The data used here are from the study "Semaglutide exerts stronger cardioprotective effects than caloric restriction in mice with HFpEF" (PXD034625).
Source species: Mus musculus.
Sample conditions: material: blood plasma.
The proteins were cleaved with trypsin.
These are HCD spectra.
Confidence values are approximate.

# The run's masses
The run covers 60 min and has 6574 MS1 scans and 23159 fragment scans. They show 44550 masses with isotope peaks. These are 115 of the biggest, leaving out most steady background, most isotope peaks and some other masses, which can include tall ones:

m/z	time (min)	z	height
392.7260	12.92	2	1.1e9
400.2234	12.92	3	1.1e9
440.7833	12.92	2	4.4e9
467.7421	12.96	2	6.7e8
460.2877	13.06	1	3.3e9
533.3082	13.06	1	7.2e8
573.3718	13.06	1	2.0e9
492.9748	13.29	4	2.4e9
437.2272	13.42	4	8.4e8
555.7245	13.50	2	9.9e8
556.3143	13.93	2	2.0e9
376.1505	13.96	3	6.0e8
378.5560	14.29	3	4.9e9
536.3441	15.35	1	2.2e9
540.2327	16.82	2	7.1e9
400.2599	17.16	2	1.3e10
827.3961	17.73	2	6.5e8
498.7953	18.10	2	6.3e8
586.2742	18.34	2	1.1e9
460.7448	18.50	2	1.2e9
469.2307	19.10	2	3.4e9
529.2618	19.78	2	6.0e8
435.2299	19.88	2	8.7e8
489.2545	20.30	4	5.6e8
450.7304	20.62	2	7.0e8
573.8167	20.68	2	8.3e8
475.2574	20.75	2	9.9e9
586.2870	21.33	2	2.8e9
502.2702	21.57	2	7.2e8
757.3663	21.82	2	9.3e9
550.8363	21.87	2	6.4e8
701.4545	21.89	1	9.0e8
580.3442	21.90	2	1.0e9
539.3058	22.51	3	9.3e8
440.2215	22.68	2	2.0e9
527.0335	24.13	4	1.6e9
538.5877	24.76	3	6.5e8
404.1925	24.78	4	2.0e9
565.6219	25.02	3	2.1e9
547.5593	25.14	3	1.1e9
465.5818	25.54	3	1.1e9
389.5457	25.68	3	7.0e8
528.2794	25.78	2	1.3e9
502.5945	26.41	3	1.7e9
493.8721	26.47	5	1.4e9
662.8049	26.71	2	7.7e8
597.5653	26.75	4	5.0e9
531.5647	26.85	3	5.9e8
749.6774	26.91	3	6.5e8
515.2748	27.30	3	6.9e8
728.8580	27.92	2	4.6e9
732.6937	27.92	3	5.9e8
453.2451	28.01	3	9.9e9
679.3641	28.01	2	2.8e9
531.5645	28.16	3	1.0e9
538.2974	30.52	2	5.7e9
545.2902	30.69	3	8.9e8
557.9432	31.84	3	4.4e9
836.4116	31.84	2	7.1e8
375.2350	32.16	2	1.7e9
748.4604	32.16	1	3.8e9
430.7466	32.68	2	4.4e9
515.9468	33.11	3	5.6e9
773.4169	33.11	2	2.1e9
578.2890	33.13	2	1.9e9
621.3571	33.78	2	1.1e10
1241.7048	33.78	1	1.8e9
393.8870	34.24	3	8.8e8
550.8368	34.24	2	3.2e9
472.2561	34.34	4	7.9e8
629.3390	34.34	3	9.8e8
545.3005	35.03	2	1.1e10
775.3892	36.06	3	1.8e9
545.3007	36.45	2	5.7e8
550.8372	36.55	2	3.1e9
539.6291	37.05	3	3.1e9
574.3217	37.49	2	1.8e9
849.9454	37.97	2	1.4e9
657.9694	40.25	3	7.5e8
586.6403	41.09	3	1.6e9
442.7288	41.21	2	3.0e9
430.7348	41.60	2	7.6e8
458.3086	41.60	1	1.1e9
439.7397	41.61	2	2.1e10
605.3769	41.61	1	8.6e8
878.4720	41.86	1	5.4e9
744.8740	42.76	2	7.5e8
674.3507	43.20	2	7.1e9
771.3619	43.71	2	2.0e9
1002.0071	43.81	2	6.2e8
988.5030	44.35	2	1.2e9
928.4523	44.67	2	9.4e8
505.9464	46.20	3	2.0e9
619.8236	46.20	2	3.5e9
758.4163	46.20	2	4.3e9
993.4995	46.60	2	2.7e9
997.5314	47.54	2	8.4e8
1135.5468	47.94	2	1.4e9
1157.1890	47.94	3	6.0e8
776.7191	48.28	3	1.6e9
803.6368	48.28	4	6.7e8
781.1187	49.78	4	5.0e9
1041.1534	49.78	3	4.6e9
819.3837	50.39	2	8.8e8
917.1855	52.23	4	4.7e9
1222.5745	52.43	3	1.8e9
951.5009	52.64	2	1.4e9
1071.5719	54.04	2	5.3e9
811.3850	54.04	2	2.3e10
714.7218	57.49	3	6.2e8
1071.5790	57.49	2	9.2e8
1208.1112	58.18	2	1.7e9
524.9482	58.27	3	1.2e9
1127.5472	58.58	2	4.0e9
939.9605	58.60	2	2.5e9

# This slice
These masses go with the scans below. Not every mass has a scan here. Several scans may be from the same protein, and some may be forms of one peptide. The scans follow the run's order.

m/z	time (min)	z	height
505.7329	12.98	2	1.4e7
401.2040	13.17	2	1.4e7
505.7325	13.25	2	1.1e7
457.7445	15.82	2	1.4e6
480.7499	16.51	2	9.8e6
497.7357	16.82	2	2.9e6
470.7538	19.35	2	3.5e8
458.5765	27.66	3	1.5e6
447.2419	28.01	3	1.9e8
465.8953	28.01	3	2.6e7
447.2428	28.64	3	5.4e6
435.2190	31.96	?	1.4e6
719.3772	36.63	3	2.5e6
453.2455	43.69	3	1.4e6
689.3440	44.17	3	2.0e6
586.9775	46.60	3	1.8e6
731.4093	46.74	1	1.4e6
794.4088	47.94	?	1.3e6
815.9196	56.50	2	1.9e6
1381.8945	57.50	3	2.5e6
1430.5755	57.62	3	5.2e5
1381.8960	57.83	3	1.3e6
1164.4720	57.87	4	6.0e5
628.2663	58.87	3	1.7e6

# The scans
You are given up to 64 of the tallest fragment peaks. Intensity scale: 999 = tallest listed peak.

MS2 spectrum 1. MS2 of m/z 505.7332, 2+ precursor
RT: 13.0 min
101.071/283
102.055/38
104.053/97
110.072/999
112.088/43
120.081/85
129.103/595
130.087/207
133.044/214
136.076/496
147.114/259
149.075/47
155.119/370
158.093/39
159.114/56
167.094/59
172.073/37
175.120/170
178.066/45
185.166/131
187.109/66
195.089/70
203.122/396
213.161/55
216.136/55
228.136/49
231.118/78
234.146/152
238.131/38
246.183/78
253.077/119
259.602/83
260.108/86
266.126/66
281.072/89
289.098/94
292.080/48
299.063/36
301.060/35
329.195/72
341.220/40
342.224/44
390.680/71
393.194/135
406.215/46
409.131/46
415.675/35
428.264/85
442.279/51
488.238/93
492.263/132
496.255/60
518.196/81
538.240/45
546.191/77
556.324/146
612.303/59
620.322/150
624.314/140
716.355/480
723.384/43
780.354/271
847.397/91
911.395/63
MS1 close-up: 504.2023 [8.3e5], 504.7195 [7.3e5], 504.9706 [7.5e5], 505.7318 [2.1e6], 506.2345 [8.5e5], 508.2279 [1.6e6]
What it could be: {"VMC(+57.02)QVAM(+15.99)R": "99%"}
Protein: Alpha-1B-glycoprotein (A1bg, Q19LI2)
Identified fragments: y6-CH4SO 716.355 | a2 203.122 | immonium Q 101.071 | y6 780.354 | immonium C(cam) 133.044 | y1 175.120 | y5 620.322 | y5-CH4SO 556.324 | y3 393.194 | y4 492.263 | immonium M 104.053 | y7-CH4SO 847.397 | y4-CH4SO 428.264 | b2 231.118 | y3-CH4SO 329.195 | y6++ 390.680 | y7 911.395 | immonium R-NH3 112.088 | y1-NH3 158.093

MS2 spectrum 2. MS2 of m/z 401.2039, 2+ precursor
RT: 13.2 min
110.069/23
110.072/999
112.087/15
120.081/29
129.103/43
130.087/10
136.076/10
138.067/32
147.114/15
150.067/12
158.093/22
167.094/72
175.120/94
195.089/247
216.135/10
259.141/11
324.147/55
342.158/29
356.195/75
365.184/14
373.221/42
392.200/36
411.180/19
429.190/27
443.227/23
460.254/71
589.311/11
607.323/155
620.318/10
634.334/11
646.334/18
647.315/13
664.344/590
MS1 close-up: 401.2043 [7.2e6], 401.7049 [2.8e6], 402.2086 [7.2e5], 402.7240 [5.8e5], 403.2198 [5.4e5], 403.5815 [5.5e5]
What it could be: {"HGFSPTR": "99%"}
Protein: Alpha-1B-glycoprotein (A1bg, Q19LI2)
Identified fragments: immonium H 110.072 | y6 664.344 | b2 195.089 | y5 607.323 | y1 175.120 | y3-NH3 356.195 | a2 167.094 | y4 460.254 | b3-H2O 324.147 | y3 373.221 | precursor-H2O++ 392.200 | immonium F 120.081 | b3 342.158 | b4 429.190 | y4-NH3 443.227 | y1-NH3 158.093 | b4-H2O 411.180 | y6-H2O 646.334 | immonium R-NH3 112.087 | y6-NH3 647.315 | y2-NH3 259.141 | y5-H2O 589.311

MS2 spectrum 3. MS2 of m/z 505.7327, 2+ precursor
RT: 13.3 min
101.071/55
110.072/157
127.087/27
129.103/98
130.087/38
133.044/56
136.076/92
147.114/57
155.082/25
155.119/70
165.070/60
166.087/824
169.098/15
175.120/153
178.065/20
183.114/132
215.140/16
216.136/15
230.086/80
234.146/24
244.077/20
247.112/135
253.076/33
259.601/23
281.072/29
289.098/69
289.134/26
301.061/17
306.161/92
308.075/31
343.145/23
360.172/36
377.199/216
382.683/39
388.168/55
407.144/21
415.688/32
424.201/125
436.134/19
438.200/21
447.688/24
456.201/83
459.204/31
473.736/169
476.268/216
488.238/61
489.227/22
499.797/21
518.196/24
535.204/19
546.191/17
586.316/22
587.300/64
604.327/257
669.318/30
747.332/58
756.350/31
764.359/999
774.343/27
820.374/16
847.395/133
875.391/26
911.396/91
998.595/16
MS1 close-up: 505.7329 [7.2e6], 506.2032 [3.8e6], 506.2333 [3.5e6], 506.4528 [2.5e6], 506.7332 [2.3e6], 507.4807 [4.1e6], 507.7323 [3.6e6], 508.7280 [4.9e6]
What it could be: {"VM(+15.99)C(+57.02)QVAMR": "99%"}
Protein: Alpha-1B-glycoprotein (A1bg, Q19LI2)
Identified fragments: y6 764.359 | y5 604.327 | y4 476.268 | y3 377.199 | precursor-CH4SO++ 473.736 | y1 175.120 | b2 247.112 | y7-CH4SO 847.395 | b2-CH4SO 183.114 | y7-CH4SO++ 424.201 | y2 306.161 | y7 911.396 | y7++ 456.201 | int. C(+57.02)Q 289.098 | y5-NH3 587.300 | y6-NH3 747.332 | immonium C(cam) 133.044 | int. C(+57.02)QV 388.168 | immonium Q 101.071 | y6++ 382.683 | y3-NH3 360.172 | int. C(+57.02)QVA 459.204 | int. M(+15.99)C(+57.02) 308.075 | y2-NH3 289.134 | y7-NH3++ 447.688 | b3-CH4SO 343.145 | b3 407.144 | int. M(+15.99)C(+57.02)Q 436.134 | b4 535.204

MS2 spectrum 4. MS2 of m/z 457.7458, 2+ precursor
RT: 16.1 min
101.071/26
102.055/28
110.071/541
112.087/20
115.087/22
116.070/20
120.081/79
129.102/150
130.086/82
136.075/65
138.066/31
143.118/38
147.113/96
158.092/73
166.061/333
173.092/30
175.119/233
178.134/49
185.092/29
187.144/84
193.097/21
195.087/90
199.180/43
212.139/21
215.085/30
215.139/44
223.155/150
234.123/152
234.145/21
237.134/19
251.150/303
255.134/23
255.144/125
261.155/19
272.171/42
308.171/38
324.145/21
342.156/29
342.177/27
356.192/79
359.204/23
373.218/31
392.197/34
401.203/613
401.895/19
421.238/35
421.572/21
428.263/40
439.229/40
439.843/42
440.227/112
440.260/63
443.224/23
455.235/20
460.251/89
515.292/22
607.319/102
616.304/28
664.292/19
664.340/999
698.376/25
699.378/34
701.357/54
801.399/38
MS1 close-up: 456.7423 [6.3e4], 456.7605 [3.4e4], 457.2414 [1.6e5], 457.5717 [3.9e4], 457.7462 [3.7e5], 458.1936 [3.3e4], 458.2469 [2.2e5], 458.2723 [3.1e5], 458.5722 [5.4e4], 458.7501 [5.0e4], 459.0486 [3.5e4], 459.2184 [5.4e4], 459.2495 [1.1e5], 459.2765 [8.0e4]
Relative to scan 2, the neutral mass is about 113.08 Da heavier. Shared peaks include that scan's y1, y3, y4, y5 and y6. Moved by the same mass: that scan's b2 to 308.171 (b3 here), b3 to 455.235 (b4 here).
What it could be: {"IHGFSPTR": "98%"}
Protein: Alpha-1B-glycoprotein (A1bg, Q19LI2)
Identified fragments: y6 664.340 | y7++ 401.203 | immonium H 110.071 | b2 251.150 | y1 175.119 | a2 223.155 | y5 607.319 | int. HG 195.087 | y4 460.251 | y3-NH3 356.192 | immonium F 120.081 | y1-NH3 158.092 | y7 801.399 | b3 308.171 | y7-H2O++ 392.197 | y3 373.218 | int. SP 185.092 | int. HGF 342.156 | y4-NH3 443.224 | immonium R-NH3 112.087 | b4 455.235

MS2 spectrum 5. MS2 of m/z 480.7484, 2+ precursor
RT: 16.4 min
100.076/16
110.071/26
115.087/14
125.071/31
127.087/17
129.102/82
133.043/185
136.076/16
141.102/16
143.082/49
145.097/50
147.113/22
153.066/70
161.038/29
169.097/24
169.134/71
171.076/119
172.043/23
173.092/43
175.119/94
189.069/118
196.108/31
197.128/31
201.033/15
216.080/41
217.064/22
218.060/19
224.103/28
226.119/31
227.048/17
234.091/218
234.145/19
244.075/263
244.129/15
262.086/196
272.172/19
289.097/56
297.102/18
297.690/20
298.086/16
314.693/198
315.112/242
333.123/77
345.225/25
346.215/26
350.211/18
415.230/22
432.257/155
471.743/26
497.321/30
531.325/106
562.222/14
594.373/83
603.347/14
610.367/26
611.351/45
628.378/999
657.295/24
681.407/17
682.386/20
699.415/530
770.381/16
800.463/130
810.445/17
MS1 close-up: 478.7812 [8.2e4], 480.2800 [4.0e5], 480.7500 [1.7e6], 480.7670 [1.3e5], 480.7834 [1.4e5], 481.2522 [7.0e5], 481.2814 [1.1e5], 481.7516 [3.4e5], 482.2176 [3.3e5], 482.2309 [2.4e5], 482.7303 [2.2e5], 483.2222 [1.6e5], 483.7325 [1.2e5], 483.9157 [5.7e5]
What it could be: {"C(+57.02)TAPVSGLR": "99%"}
Protein: Alpha-1B-glycoprotein (A1bg, Q19LI2)
Identified fragments: y6 628.378 | y7 699.415 | b2-H2O 244.075 | b3-H2O 315.112 | a2 234.091 | y6++ 314.693 | b2 262.086 | a1 133.043 | y4 432.257 | y8 800.463 | y5 531.325 | y1 175.119 | b3 333.123 | int. PV-CO 169.134 | int. TA-CO 145.097 | y6-NH3 611.351 | int. TA 173.092 | int. VSG-H2O 226.119 | int. PV 197.128 | precursor-H2O++ 471.743 | y6-H2O 610.367 | y3 345.225 | int. AP 169.097 | y4-NH3 415.230 | y7-NH3 682.386 | y7++ 350.211 | y7-H2O 681.407 | int. AP-CO 141.102 | int. VSG 244.129

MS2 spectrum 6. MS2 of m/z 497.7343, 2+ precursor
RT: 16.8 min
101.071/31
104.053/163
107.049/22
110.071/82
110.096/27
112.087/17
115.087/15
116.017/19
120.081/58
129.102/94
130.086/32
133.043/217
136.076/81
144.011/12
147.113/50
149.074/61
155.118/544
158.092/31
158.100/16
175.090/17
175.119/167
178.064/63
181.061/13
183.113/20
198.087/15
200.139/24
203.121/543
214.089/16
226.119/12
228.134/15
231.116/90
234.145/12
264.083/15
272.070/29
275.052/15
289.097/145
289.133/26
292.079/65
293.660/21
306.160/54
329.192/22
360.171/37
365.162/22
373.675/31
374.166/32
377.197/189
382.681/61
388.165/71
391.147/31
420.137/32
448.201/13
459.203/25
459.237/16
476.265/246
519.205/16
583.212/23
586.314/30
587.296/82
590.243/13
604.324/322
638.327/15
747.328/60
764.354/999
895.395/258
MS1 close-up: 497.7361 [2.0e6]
Against scan 3, the neutral mass is about 16.00 Da lighter. Recurring here: scan 3's y1, y2, y3, y4, y5, y6 and y6++. Moved by the same mass, divided by the ion's charge: that scan's b2 to 231.116, b3 to 391.147, b4 to 519.205, y7 to 895.395, y7++ to 448.201.
What it could be: {"VMC(+57.02)QVAMR": "99%"}
Protein: Alpha-1B-glycoprotein (A1bg, Q19LI2)
Identified fragments: y6 764.354 | a2 203.121 | y5 604.324 | y7 895.395 | y4 476.265 | immonium C(cam) 133.043 | y3 377.197 | y1 175.119 | immonium M 104.053 | int. C(+57.02)Q 289.097 | b2 231.116 | y5-NH3 587.296 | int. C(+57.02)QV 388.165 | int. MC(+57.02) 292.079 | y6++ 382.681 | y6-NH3 747.328 | y2 306.160 | y3-NH3 360.171 | int. MC(+57.02)Q 420.137 | y6-NH3++ 374.166 | b3 391.147 | immonium Q 101.071 | y1-NH3 158.092 | y2-NH3 289.133 | int. C(+57.02)QVA 459.203 | int. QV-CO 200.139 | immonium R-NH3 112.087 | y4-NH3 459.237 | b4 519.205 | int. MC(+57.02)-CO 264.083 | int. QV 228.134 | y7++ 448.201

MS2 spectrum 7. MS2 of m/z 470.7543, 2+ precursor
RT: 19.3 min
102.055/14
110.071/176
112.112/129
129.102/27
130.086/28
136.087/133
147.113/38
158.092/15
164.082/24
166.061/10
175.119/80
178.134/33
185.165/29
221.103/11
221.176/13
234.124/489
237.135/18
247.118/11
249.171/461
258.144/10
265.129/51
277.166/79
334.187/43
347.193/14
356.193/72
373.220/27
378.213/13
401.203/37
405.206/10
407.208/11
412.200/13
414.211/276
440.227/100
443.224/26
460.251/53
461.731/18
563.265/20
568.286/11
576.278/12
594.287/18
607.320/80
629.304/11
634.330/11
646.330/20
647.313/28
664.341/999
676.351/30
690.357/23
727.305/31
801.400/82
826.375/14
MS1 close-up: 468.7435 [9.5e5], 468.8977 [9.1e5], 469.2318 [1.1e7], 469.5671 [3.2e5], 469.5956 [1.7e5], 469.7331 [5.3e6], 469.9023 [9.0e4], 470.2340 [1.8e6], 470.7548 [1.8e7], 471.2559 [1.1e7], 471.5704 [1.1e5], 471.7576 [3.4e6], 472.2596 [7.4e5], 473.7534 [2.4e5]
Against scan 4, this peptide measures about 26.02 Da heavier. Recurring here: scan 4's y1, y3, y4, y5, y6, y7 and y7++. Shifted by that mass: scan 4's b2 to 277.166, b3 to 334.187.
What it could be: {"(+26.02)-IHGFSPTR": "90%"}
Protein: Alpha-1B-glycoprotein (A1bg, Q19LI2)
Identified fragments: y6 664.341 | a2 249.171 | immonium H 110.071 | a1 112.112 | y7 801.400 | y5 607.320 | y1 175.119 | b2 277.166 | y3-NH3 356.193 | y4 460.251 | b3 334.187 | y7++ 401.203 | y6-NH3 647.313 | y3 373.220 | y4-NH3 443.224 | y6-H2O 646.330 | y1-NH3 158.092 | b5 568.286

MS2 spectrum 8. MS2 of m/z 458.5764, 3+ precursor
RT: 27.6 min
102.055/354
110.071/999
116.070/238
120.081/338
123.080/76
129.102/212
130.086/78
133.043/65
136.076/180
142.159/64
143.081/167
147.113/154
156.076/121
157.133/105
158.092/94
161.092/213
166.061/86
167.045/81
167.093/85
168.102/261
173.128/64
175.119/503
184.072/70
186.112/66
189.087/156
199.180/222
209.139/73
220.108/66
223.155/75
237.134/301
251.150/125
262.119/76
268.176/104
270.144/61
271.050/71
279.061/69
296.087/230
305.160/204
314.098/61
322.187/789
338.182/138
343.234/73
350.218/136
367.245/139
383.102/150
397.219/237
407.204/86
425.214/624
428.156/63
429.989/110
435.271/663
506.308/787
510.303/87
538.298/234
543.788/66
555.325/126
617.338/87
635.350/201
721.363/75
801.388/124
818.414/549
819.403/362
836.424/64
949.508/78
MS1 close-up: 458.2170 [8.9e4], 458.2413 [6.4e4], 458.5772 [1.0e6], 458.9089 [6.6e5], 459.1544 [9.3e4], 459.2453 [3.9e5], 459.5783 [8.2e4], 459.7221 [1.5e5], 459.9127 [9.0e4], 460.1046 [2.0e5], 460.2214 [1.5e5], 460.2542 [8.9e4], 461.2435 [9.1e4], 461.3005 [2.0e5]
What it could be: unidentified

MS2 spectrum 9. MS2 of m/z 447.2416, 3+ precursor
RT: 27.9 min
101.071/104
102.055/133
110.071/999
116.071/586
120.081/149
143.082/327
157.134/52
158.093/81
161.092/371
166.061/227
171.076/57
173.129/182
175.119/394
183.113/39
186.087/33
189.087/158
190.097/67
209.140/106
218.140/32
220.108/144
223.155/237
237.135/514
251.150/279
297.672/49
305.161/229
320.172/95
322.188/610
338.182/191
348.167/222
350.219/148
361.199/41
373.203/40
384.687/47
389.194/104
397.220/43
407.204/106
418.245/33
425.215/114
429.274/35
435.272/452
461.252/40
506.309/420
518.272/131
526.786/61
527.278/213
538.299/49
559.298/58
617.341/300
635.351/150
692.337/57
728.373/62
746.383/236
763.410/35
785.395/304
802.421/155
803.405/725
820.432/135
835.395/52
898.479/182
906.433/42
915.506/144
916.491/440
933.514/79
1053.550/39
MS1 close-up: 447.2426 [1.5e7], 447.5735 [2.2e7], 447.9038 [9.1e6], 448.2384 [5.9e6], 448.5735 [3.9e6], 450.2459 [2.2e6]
What it could be: no peptide assigned

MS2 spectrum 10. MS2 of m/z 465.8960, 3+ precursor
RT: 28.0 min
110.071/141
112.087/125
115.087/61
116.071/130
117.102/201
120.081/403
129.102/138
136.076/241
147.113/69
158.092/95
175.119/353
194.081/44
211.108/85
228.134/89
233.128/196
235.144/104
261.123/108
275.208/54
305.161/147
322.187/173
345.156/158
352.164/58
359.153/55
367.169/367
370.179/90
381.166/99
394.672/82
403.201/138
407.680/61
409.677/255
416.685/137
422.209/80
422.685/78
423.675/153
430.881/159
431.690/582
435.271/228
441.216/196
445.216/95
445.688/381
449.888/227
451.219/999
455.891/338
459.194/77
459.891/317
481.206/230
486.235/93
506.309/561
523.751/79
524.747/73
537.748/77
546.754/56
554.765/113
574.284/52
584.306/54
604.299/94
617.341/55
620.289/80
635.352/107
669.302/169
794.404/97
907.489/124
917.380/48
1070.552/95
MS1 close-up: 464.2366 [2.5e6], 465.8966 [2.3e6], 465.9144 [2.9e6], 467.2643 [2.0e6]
What it could be: none found

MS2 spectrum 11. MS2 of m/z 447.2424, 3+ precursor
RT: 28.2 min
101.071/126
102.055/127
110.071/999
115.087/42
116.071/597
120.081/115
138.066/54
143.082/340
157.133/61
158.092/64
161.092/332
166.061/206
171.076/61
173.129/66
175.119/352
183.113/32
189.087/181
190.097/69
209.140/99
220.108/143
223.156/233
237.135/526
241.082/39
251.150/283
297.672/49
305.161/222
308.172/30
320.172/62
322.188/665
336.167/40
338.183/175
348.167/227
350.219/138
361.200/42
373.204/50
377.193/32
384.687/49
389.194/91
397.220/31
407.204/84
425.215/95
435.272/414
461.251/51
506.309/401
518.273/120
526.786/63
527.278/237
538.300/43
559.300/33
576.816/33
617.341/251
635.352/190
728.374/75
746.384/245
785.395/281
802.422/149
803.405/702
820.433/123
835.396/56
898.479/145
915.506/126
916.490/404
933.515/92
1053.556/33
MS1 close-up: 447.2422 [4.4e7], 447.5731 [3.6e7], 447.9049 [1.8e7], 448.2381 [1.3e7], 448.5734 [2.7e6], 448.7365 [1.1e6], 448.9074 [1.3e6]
What it could be: {"STVHLGQE(-18.01)AIFR": "50%"}
Protein: Alpha-1B-glycoprotein (A1bg, Q19LI2), if the peptide is right
Identified fragments: immonium H 110.071 | y2 322.188 | int. VH 237.135 | y3 435.272 | y4 506.309 | y1 175.119 | a2 161.092 | int. HL 251.150 | y7-NH3 785.395 | y5 617.341 | int. HL-CO 223.156 | y2-NH3 305.161 | b2 189.087 | int. TVH 338.183 | y7 802.422 | y8-NH3 898.479 | int. VHL 350.219 | immonium Q 101.071 | y8 915.506 | y9-NH3++ 518.273 | immonium F 120.081 | int. VH-CO 209.140 | b4 425.215 | b4-H2O 407.204 | y6-NH3 728.374 | y1-NH3 158.092 | y9++ 526.786 | int. TVH-H2O 320.172 | b2-H2O 171.076 | y6++ 373.204 | b5 538.300 | a4 397.220 | int. HLG 308.172

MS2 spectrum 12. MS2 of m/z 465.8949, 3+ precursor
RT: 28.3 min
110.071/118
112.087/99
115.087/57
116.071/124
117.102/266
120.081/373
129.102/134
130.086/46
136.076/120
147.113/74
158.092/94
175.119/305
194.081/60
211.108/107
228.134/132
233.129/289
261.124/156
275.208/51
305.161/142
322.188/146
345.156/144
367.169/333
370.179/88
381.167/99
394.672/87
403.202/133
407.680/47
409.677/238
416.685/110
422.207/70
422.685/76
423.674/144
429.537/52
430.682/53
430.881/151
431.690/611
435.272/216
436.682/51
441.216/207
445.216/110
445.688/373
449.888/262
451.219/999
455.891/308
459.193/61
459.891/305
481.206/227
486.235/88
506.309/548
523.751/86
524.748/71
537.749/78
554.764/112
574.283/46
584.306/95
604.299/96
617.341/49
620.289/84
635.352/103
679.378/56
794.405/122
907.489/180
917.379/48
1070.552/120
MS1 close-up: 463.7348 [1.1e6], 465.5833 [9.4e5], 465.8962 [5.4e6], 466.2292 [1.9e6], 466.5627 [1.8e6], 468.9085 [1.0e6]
What it could be: unassigned

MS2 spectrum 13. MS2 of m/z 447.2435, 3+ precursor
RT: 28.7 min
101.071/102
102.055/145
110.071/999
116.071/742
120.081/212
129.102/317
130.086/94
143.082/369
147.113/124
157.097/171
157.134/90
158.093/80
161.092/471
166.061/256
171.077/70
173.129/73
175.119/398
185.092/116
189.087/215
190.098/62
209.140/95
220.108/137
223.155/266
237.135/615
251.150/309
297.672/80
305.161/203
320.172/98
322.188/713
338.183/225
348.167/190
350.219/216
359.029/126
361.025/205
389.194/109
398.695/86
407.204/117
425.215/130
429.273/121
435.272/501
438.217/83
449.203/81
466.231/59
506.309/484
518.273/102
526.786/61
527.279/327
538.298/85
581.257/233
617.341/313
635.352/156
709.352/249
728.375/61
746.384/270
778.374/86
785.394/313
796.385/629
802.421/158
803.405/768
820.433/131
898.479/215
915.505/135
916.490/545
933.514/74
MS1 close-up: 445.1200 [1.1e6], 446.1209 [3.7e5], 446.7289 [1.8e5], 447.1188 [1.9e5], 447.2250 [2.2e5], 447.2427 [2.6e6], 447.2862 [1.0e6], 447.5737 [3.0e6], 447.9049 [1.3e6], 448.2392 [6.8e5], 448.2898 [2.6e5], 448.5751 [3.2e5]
What it could be: {"STVHLGQE(-18.01)AIFR": "65%"}
Protein: Alpha-1B-glycoprotein (A1bg, Q19LI2), if the peptide is right
Identified fragments: immonium H 110.071 | y2 322.188 | y3 435.272 | y4 506.309 | a2 161.092 | y1 175.119 | y7-NH3 785.394 | y5 617.341 | int. TVH 338.183 | int. VHL 350.219 | y8-NH3 898.479 | b2 189.087 | immonium F 120.081 | y2-NH3 305.161 | y7 802.421 | y8 915.505 | b4 425.215 | b4-H2O 407.204 | y9-NH3++ 518.273 | immonium Q 101.071 | int. TVH-H2O 320.172 | b5 538.298 | y1-NH3 158.093 | b2-H2O 171.077 | y9++ 526.786 | y6-NH3 728.375

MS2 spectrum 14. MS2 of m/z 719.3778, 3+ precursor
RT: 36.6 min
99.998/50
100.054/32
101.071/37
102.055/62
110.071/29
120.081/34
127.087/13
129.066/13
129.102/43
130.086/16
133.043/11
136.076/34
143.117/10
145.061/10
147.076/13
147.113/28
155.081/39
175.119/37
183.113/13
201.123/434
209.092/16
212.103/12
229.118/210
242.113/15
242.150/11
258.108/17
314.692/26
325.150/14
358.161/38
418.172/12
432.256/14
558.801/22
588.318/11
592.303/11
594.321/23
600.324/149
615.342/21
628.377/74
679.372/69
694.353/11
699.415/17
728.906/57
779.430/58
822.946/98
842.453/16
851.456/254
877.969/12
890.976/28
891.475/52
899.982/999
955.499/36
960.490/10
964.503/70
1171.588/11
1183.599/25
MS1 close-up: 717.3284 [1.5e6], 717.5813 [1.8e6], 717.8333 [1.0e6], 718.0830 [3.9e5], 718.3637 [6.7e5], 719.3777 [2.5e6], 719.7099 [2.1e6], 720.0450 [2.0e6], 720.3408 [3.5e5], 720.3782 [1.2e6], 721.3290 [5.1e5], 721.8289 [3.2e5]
Against scan 5, the neutral mass is about 1195.63 Da heavier. Recurring here: that scan's y1, y4, y6, y6++ and y7.
What it could be: {"DLEPGSTVQLRC(+57.02)TAPVSGLR": "99%"}
Protein: Alpha-1B-glycoprotein (A1bg, Q19LI2)
Identified fragments: y17++ 899.982 | a2 201.123 | y16++ 851.456 | b2 229.118 | y17+++ 600.324 | y15++ 822.946 | y6 628.377 | y18++ 964.503 | y12++ 679.372 | immonium E 102.055 | y14++ 779.430 | y13++ 728.906 | y17-NH3++ 891.475 | int. PG 155.081 | b3 358.161 | immonium Q 101.071 | y1 175.119 | y18-H2O++ 955.499 | y17-H2O++ 890.976 | y6++ 314.692 | y10++ 558.801 | y11++ 615.342 | y7 699.415 | y16-H2O++ 842.453 | int. PGS 242.113 | y4 432.256 | int. PG-CO 127.087 | int. QL 242.150 | immonium C(cam) 133.043 | y9 960.490 | int. GS 145.061

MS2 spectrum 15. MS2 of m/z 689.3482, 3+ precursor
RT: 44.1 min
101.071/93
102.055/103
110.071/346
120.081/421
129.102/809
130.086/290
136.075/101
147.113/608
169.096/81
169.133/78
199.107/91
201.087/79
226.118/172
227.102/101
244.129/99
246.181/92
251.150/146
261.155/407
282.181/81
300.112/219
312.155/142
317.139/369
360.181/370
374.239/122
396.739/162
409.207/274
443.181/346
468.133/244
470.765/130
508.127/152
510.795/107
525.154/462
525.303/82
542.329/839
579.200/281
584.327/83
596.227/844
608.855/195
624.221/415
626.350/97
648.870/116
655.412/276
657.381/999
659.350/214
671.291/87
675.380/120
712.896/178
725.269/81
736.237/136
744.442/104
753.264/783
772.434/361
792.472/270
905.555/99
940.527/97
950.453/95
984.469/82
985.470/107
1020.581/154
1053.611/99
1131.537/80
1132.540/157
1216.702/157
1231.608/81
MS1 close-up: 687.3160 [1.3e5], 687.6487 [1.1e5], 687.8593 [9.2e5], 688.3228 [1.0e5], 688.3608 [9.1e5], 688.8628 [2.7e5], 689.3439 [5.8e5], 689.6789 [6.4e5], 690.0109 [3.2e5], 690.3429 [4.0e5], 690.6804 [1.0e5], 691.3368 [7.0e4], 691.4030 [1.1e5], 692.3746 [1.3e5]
What it could be: {"C(+57.02)RC(+47.98)GVEPPVDIHLPALNK": "90%"}
Protein: Alpha-1B-glycoprotein (A1bg, Q19LI2)
Identified fragments: y12++ 657.381 | a5 596.227 | y5 542.329 | y1-H2O 129.102 | b6 753.264 | y1 147.113 | b4 525.154 | b5 624.221 | y2 261.155 | b2 317.139 | immonium H 110.071 | y1-NH3 130.086 | y6 655.412 | int. PPVD 409.207 | y7 792.472 | b3 468.133 | b2-NH3 300.112 | int. PPVDIH 659.350 | y11++ 608.855 | y13-H2O++ 712.896 | y7++ 396.739 | y11 1216.702 | y9 1020.581 | b4-NH3 508.127 | int. IH 251.150 | int. PVD 312.155 | b6-NH3 736.237 | y3 374.239 | int. PVDIHL 675.380 | y12-NH3++ 648.870 | y9++ 510.795 | immonium E 102.055 | int. EP 227.102 | y2-NH3 244.129 | y8 905.555 | int. EP-CO 199.107 | y5-NH3 525.303 | a6 725.269 | int. PA 169.096 | int. LPA 282.181

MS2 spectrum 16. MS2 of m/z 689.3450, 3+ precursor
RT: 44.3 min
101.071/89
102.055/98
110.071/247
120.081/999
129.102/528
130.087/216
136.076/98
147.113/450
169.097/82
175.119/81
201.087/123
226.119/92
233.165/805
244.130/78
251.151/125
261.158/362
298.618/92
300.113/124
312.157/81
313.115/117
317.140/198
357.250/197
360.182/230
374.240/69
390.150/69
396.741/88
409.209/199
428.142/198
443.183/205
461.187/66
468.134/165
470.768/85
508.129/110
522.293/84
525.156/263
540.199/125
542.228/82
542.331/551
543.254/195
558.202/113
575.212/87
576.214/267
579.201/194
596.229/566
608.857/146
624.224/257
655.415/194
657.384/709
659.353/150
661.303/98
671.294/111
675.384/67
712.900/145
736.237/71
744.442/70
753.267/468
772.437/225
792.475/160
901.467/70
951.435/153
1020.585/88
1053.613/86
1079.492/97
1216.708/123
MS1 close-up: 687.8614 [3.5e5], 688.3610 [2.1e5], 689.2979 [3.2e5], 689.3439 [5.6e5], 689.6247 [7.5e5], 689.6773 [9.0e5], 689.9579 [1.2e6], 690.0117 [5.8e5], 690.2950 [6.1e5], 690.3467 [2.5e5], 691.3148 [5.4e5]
Same precursor as scan 15 and at about the same time. The peaks in common include that scan's y5, y6, y7, y7++, y9, y11, y11++ and y12++.
What it could be: {"C(+57.02)RC(+47.98)GVEPPVDIHLPALNK": "90%"}
Protein: Alpha-1B-glycoprotein (A1bg, Q19LI2)
Identified fragments: y12++ 657.384 | a5 596.229 | y5 542.331 | y1-H2O 129.102 | b6 753.267 | y1 147.113 | y2 261.158 | b4 525.156 | b5 624.224 | immonium H 110.071 | y1-NH3 130.087 | int. PPVD 409.209 | b2 317.140 | y6 655.415 | b3 468.134 | y7 792.475 | int. PPVDIH 659.353 | y11++ 608.857 | y13-H2O++ 712.900 | int. IH 251.151 | b2-NH3 300.113 | y11 1216.708 | b4-NH3 508.129 | immonium E 102.055 | y9 1020.585 | y7++ 396.741 | int. PPVDI 522.293 | int. PA 169.097 | int. PVD 312.157 | y2-NH3 244.130 | b6-NH3 736.237 | y3 374.240 | int. PVDIHL 675.384

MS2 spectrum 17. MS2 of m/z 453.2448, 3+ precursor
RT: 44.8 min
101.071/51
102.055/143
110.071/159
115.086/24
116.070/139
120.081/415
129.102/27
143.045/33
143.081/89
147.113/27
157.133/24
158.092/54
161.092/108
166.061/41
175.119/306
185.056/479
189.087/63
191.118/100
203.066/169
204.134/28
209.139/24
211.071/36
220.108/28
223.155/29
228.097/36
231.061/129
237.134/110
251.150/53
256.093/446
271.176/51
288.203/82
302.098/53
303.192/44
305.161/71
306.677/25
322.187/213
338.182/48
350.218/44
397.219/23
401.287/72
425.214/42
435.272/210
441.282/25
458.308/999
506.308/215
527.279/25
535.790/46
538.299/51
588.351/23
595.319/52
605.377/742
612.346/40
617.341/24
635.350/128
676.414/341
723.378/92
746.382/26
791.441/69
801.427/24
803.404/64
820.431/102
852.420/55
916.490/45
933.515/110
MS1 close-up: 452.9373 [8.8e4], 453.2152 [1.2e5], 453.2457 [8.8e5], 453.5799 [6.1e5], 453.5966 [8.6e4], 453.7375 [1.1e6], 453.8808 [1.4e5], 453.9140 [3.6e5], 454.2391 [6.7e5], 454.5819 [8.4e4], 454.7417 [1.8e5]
What it could be: {"STVHLGQEAIFR": "99%"}
Protein: Alpha-1B-glycoprotein (A1bg, Q19LI2)
Identified fragments: immonium F 120.081 | y1 175.119 | y4 506.308 | y2 322.187 | y3 435.272 | immonium H 110.071 | immonium E 102.055 | y5 635.350 | y8 933.515 | a2 161.092 | y7 820.431 | b7 723.378 | y2-NH3 305.161 | y7-NH3 803.404 | b2 189.087 | b8 852.420 | y1-NH3 158.092 | b6 595.319 | b5 538.299 | immonium Q 101.071 | int. TVH 338.182 | y9++ 535.790 | y8-NH3 916.490 | int. VHL 350.218 | b4 425.214 | y6-NH3 746.382 | y9-NH3++ 527.279 | y5-H2O 617.341 | a4 397.219

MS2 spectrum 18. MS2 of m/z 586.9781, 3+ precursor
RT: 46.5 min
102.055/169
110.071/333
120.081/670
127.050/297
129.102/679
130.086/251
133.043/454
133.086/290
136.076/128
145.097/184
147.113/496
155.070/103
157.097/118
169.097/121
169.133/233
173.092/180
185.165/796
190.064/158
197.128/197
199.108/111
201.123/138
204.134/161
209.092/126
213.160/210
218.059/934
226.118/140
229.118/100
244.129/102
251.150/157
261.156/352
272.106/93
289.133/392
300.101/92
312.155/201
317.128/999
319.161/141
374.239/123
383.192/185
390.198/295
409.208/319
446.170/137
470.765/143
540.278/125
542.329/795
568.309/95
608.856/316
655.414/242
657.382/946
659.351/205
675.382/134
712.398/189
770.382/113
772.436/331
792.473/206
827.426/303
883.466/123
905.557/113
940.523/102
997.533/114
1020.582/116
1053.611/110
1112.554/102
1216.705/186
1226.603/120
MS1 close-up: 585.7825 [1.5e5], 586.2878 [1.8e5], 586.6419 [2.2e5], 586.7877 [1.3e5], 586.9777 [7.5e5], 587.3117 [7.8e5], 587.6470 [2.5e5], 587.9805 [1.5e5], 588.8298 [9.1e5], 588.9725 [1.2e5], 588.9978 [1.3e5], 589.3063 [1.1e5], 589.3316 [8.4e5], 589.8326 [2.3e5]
Compared with scan 16, the neutral mass is about 307.10 Da lighter. Recurring here: that scan's y3, y5, y6, y7, y9, y11, y11++ and y12++. Moved by the same mass: that scan's b4 to 218.059 (b2 here), b5 to 317.128 (b3 here), b6 to 446.170 (b4 here).
What it could be: {"C(+57.02)GVEPPVDIHLPALNK": "99%"}
Protein: Alpha-1B-glycoprotein (A1bg, Q19LI2)
Identified fragments: b3 317.128 | y12++ 657.382 | b2 218.059 | y5 542.329 | y1-H2O 129.102 | y1 147.113 | a1 133.043 | a3 289.133 | y2 261.156 | immonium H 110.071 | int. PPVD 409.208 | y11++ 608.856 | y1-NH3 130.086 | y6 655.414 | int. PV-CO 169.133 | y7 792.473 | int. PPVDIH 659.351 | int. PVD 312.155 | int. PV 197.128 | y11 1216.705 | int. GVEP 383.192 | immonium E 102.055 | a2 190.064 | int. IH 251.150 | int. VE-CO 201.123 | b4 446.170 | int. PVDIHL 675.382 | y3 374.239 | int. PA 169.097 | int. GV 157.097 | y9 1020.582 | y8 905.557 | y2-NH3 244.129 | int. VE 229.118

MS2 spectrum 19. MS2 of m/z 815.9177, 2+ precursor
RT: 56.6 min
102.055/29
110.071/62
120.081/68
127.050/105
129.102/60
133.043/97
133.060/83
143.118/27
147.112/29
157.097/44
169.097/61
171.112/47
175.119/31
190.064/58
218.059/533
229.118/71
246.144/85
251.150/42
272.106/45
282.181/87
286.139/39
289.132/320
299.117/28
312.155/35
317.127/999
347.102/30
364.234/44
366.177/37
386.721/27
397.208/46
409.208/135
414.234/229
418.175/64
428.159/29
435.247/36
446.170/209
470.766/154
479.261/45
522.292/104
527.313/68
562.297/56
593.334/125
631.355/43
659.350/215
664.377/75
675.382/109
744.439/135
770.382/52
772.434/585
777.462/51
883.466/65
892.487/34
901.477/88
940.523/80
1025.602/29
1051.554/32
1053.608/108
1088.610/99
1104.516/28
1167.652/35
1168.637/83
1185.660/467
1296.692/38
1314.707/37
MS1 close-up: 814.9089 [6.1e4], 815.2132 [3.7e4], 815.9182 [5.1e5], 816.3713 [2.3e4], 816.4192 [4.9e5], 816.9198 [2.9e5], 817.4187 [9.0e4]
Compared with scan 18, this peptide measures about 128.09 Da lighter. The peaks in common include scan 18's b2, b3 and b4. Moved by the same mass: that scan's y2 to 133.060 (y1 here), y3 to 246.144 (y2 here), y5 to 414.234 (y4 here), y6 to 527.313 (y5 here), y7 to 664.377 (y6 here).
What it could be: {"C(+57.02)GVEPPVDIHLPALN": "99%"}
Protein: Alpha-1B-glycoprotein (A1bg, Q19LI2)
Identified fragments: b3 317.127 | b2 218.059 | y11 1185.660 | a3 289.132 | y4 414.234 | int. PPVDIH 659.350 | b4 446.170 | int. PPVD 409.208 | y11++ 593.334 | int. PVDIHL 675.382 | int. PPVDI 522.292 | y10 1088.610 | a1 133.043 | int. LPA 282.181 | y2 246.144 | y11-NH3 1168.637 | y1 133.060 | y6 664.377 | y2-NH3 229.118 | y5 527.313 | a4 418.175 | immonium H 110.071 | int. PA 169.097 | int. GV-CO 129.102 | a2 190.064 | int. PVDIH 562.297 | y7 777.462 | y4-NH3 397.208 | int. DIHL 479.261 | int. GV 157.097 | int. IHL 364.234 | int. IH 251.150 | int. GVE 286.139 | y12-H2O 1296.692 | y12 1314.707 | int. DIH 366.177 | y11-H2O 1167.652 | int. PVD 312.155 | y8 892.487 | immonium E 102.055 | b4-H2O 428.159 | b10 1104.516 | b3-H2O 299.117

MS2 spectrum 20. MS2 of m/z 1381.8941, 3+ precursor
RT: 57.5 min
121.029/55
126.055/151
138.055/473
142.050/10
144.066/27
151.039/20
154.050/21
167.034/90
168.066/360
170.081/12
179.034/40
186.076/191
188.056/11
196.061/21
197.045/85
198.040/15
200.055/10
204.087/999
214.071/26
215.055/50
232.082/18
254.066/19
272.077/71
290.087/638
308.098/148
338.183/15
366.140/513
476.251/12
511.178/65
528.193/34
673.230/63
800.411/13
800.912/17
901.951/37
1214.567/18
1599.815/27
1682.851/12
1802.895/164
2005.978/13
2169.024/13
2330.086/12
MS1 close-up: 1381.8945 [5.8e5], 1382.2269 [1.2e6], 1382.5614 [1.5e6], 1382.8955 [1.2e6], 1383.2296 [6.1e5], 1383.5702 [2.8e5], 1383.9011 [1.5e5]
What it could be: none found

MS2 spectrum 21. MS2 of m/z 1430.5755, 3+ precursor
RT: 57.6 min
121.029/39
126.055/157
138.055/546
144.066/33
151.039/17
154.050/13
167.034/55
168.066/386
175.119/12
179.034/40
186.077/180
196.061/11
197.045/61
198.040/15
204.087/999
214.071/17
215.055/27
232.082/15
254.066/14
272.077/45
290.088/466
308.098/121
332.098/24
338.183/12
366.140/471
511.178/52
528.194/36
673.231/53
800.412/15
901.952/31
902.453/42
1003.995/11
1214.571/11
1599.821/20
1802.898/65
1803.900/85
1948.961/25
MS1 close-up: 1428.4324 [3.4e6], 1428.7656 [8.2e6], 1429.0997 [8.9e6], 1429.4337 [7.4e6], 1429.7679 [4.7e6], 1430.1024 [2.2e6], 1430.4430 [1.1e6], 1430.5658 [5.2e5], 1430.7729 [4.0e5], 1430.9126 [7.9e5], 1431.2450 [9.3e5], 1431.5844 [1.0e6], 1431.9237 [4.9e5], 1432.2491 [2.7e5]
What it could be: none found

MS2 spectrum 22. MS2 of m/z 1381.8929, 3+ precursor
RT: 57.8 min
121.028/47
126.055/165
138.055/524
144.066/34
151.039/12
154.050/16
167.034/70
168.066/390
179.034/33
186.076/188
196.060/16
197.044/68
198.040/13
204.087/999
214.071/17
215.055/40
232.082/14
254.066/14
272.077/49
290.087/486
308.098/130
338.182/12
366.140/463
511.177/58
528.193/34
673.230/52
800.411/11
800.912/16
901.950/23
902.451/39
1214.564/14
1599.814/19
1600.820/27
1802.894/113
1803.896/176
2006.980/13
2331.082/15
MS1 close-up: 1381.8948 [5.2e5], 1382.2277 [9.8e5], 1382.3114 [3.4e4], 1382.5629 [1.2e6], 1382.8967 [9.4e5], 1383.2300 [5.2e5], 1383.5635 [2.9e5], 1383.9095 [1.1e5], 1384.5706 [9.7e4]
What it could be: not identified

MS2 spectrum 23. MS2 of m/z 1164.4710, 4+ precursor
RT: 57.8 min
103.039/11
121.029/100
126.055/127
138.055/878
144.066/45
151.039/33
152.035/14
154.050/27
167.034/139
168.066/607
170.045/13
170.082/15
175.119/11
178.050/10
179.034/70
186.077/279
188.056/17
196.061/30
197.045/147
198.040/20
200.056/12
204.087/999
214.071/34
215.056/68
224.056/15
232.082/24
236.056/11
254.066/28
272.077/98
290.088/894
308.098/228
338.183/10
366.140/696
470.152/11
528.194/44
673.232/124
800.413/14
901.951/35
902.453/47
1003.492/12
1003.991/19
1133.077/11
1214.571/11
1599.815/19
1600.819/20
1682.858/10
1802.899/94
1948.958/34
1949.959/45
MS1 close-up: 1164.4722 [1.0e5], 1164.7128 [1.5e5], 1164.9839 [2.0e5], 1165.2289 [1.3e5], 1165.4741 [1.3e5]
What it could be: unknown

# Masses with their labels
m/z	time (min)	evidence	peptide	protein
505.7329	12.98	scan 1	VMC(+57.02)QVAM(+15.99)R	A1bg
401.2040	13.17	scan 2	HGFSPTR	A1bg
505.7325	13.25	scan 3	VM(+15.99)C(+57.02)QVAMR	A1bg
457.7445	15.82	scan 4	IHGFSPTR	A1bg
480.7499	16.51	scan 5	C(+57.02)TAPVSGLR	A1bg
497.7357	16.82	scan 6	VMC(+57.02)QVAMR	A1bg
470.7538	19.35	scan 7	(+26.02)-IHGFSPTR	A1bg
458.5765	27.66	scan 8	unknown	-
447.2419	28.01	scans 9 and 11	STVHLGQE(-18.01)AIFR (only a guess)	A1bg, if the peptide is right
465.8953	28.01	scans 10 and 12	unknown	-
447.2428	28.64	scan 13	STVHLGQE(-18.01)AIFR (uncertain)	A1bg, if the peptide is right
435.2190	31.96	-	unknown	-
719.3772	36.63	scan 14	DLEPGSTVQLRC(+57.02)TAPVSGLR	A1bg
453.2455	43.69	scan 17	STVHLGQEAIFR	A1bg
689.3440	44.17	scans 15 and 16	C(+57.02)RC(+47.98)GVEPPVDIHLPALNK	A1bg
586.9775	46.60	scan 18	C(+57.02)GVEPPVDIHLPALNK	A1bg
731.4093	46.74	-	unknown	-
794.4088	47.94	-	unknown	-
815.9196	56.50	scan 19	C(+57.02)GVEPPVDIHLPALN	A1bg
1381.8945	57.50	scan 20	unknown	-
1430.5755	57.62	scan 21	unknown	-
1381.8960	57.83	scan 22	unknown	-
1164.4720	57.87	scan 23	unknown	-
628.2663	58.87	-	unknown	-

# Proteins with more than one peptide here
- Scans 1, 2, 3, 4, 5, 6, 7, 14, 15, 16, 17, 18 and 19: 9 peptides of Alpha-1B-glycoprotein (A1bg, Q19LI2). These scans cover residues 96-113, 151-158, 265-272, 332-351 and 429-440 of its 512 residues. Scans 11 and 13 may belong here too.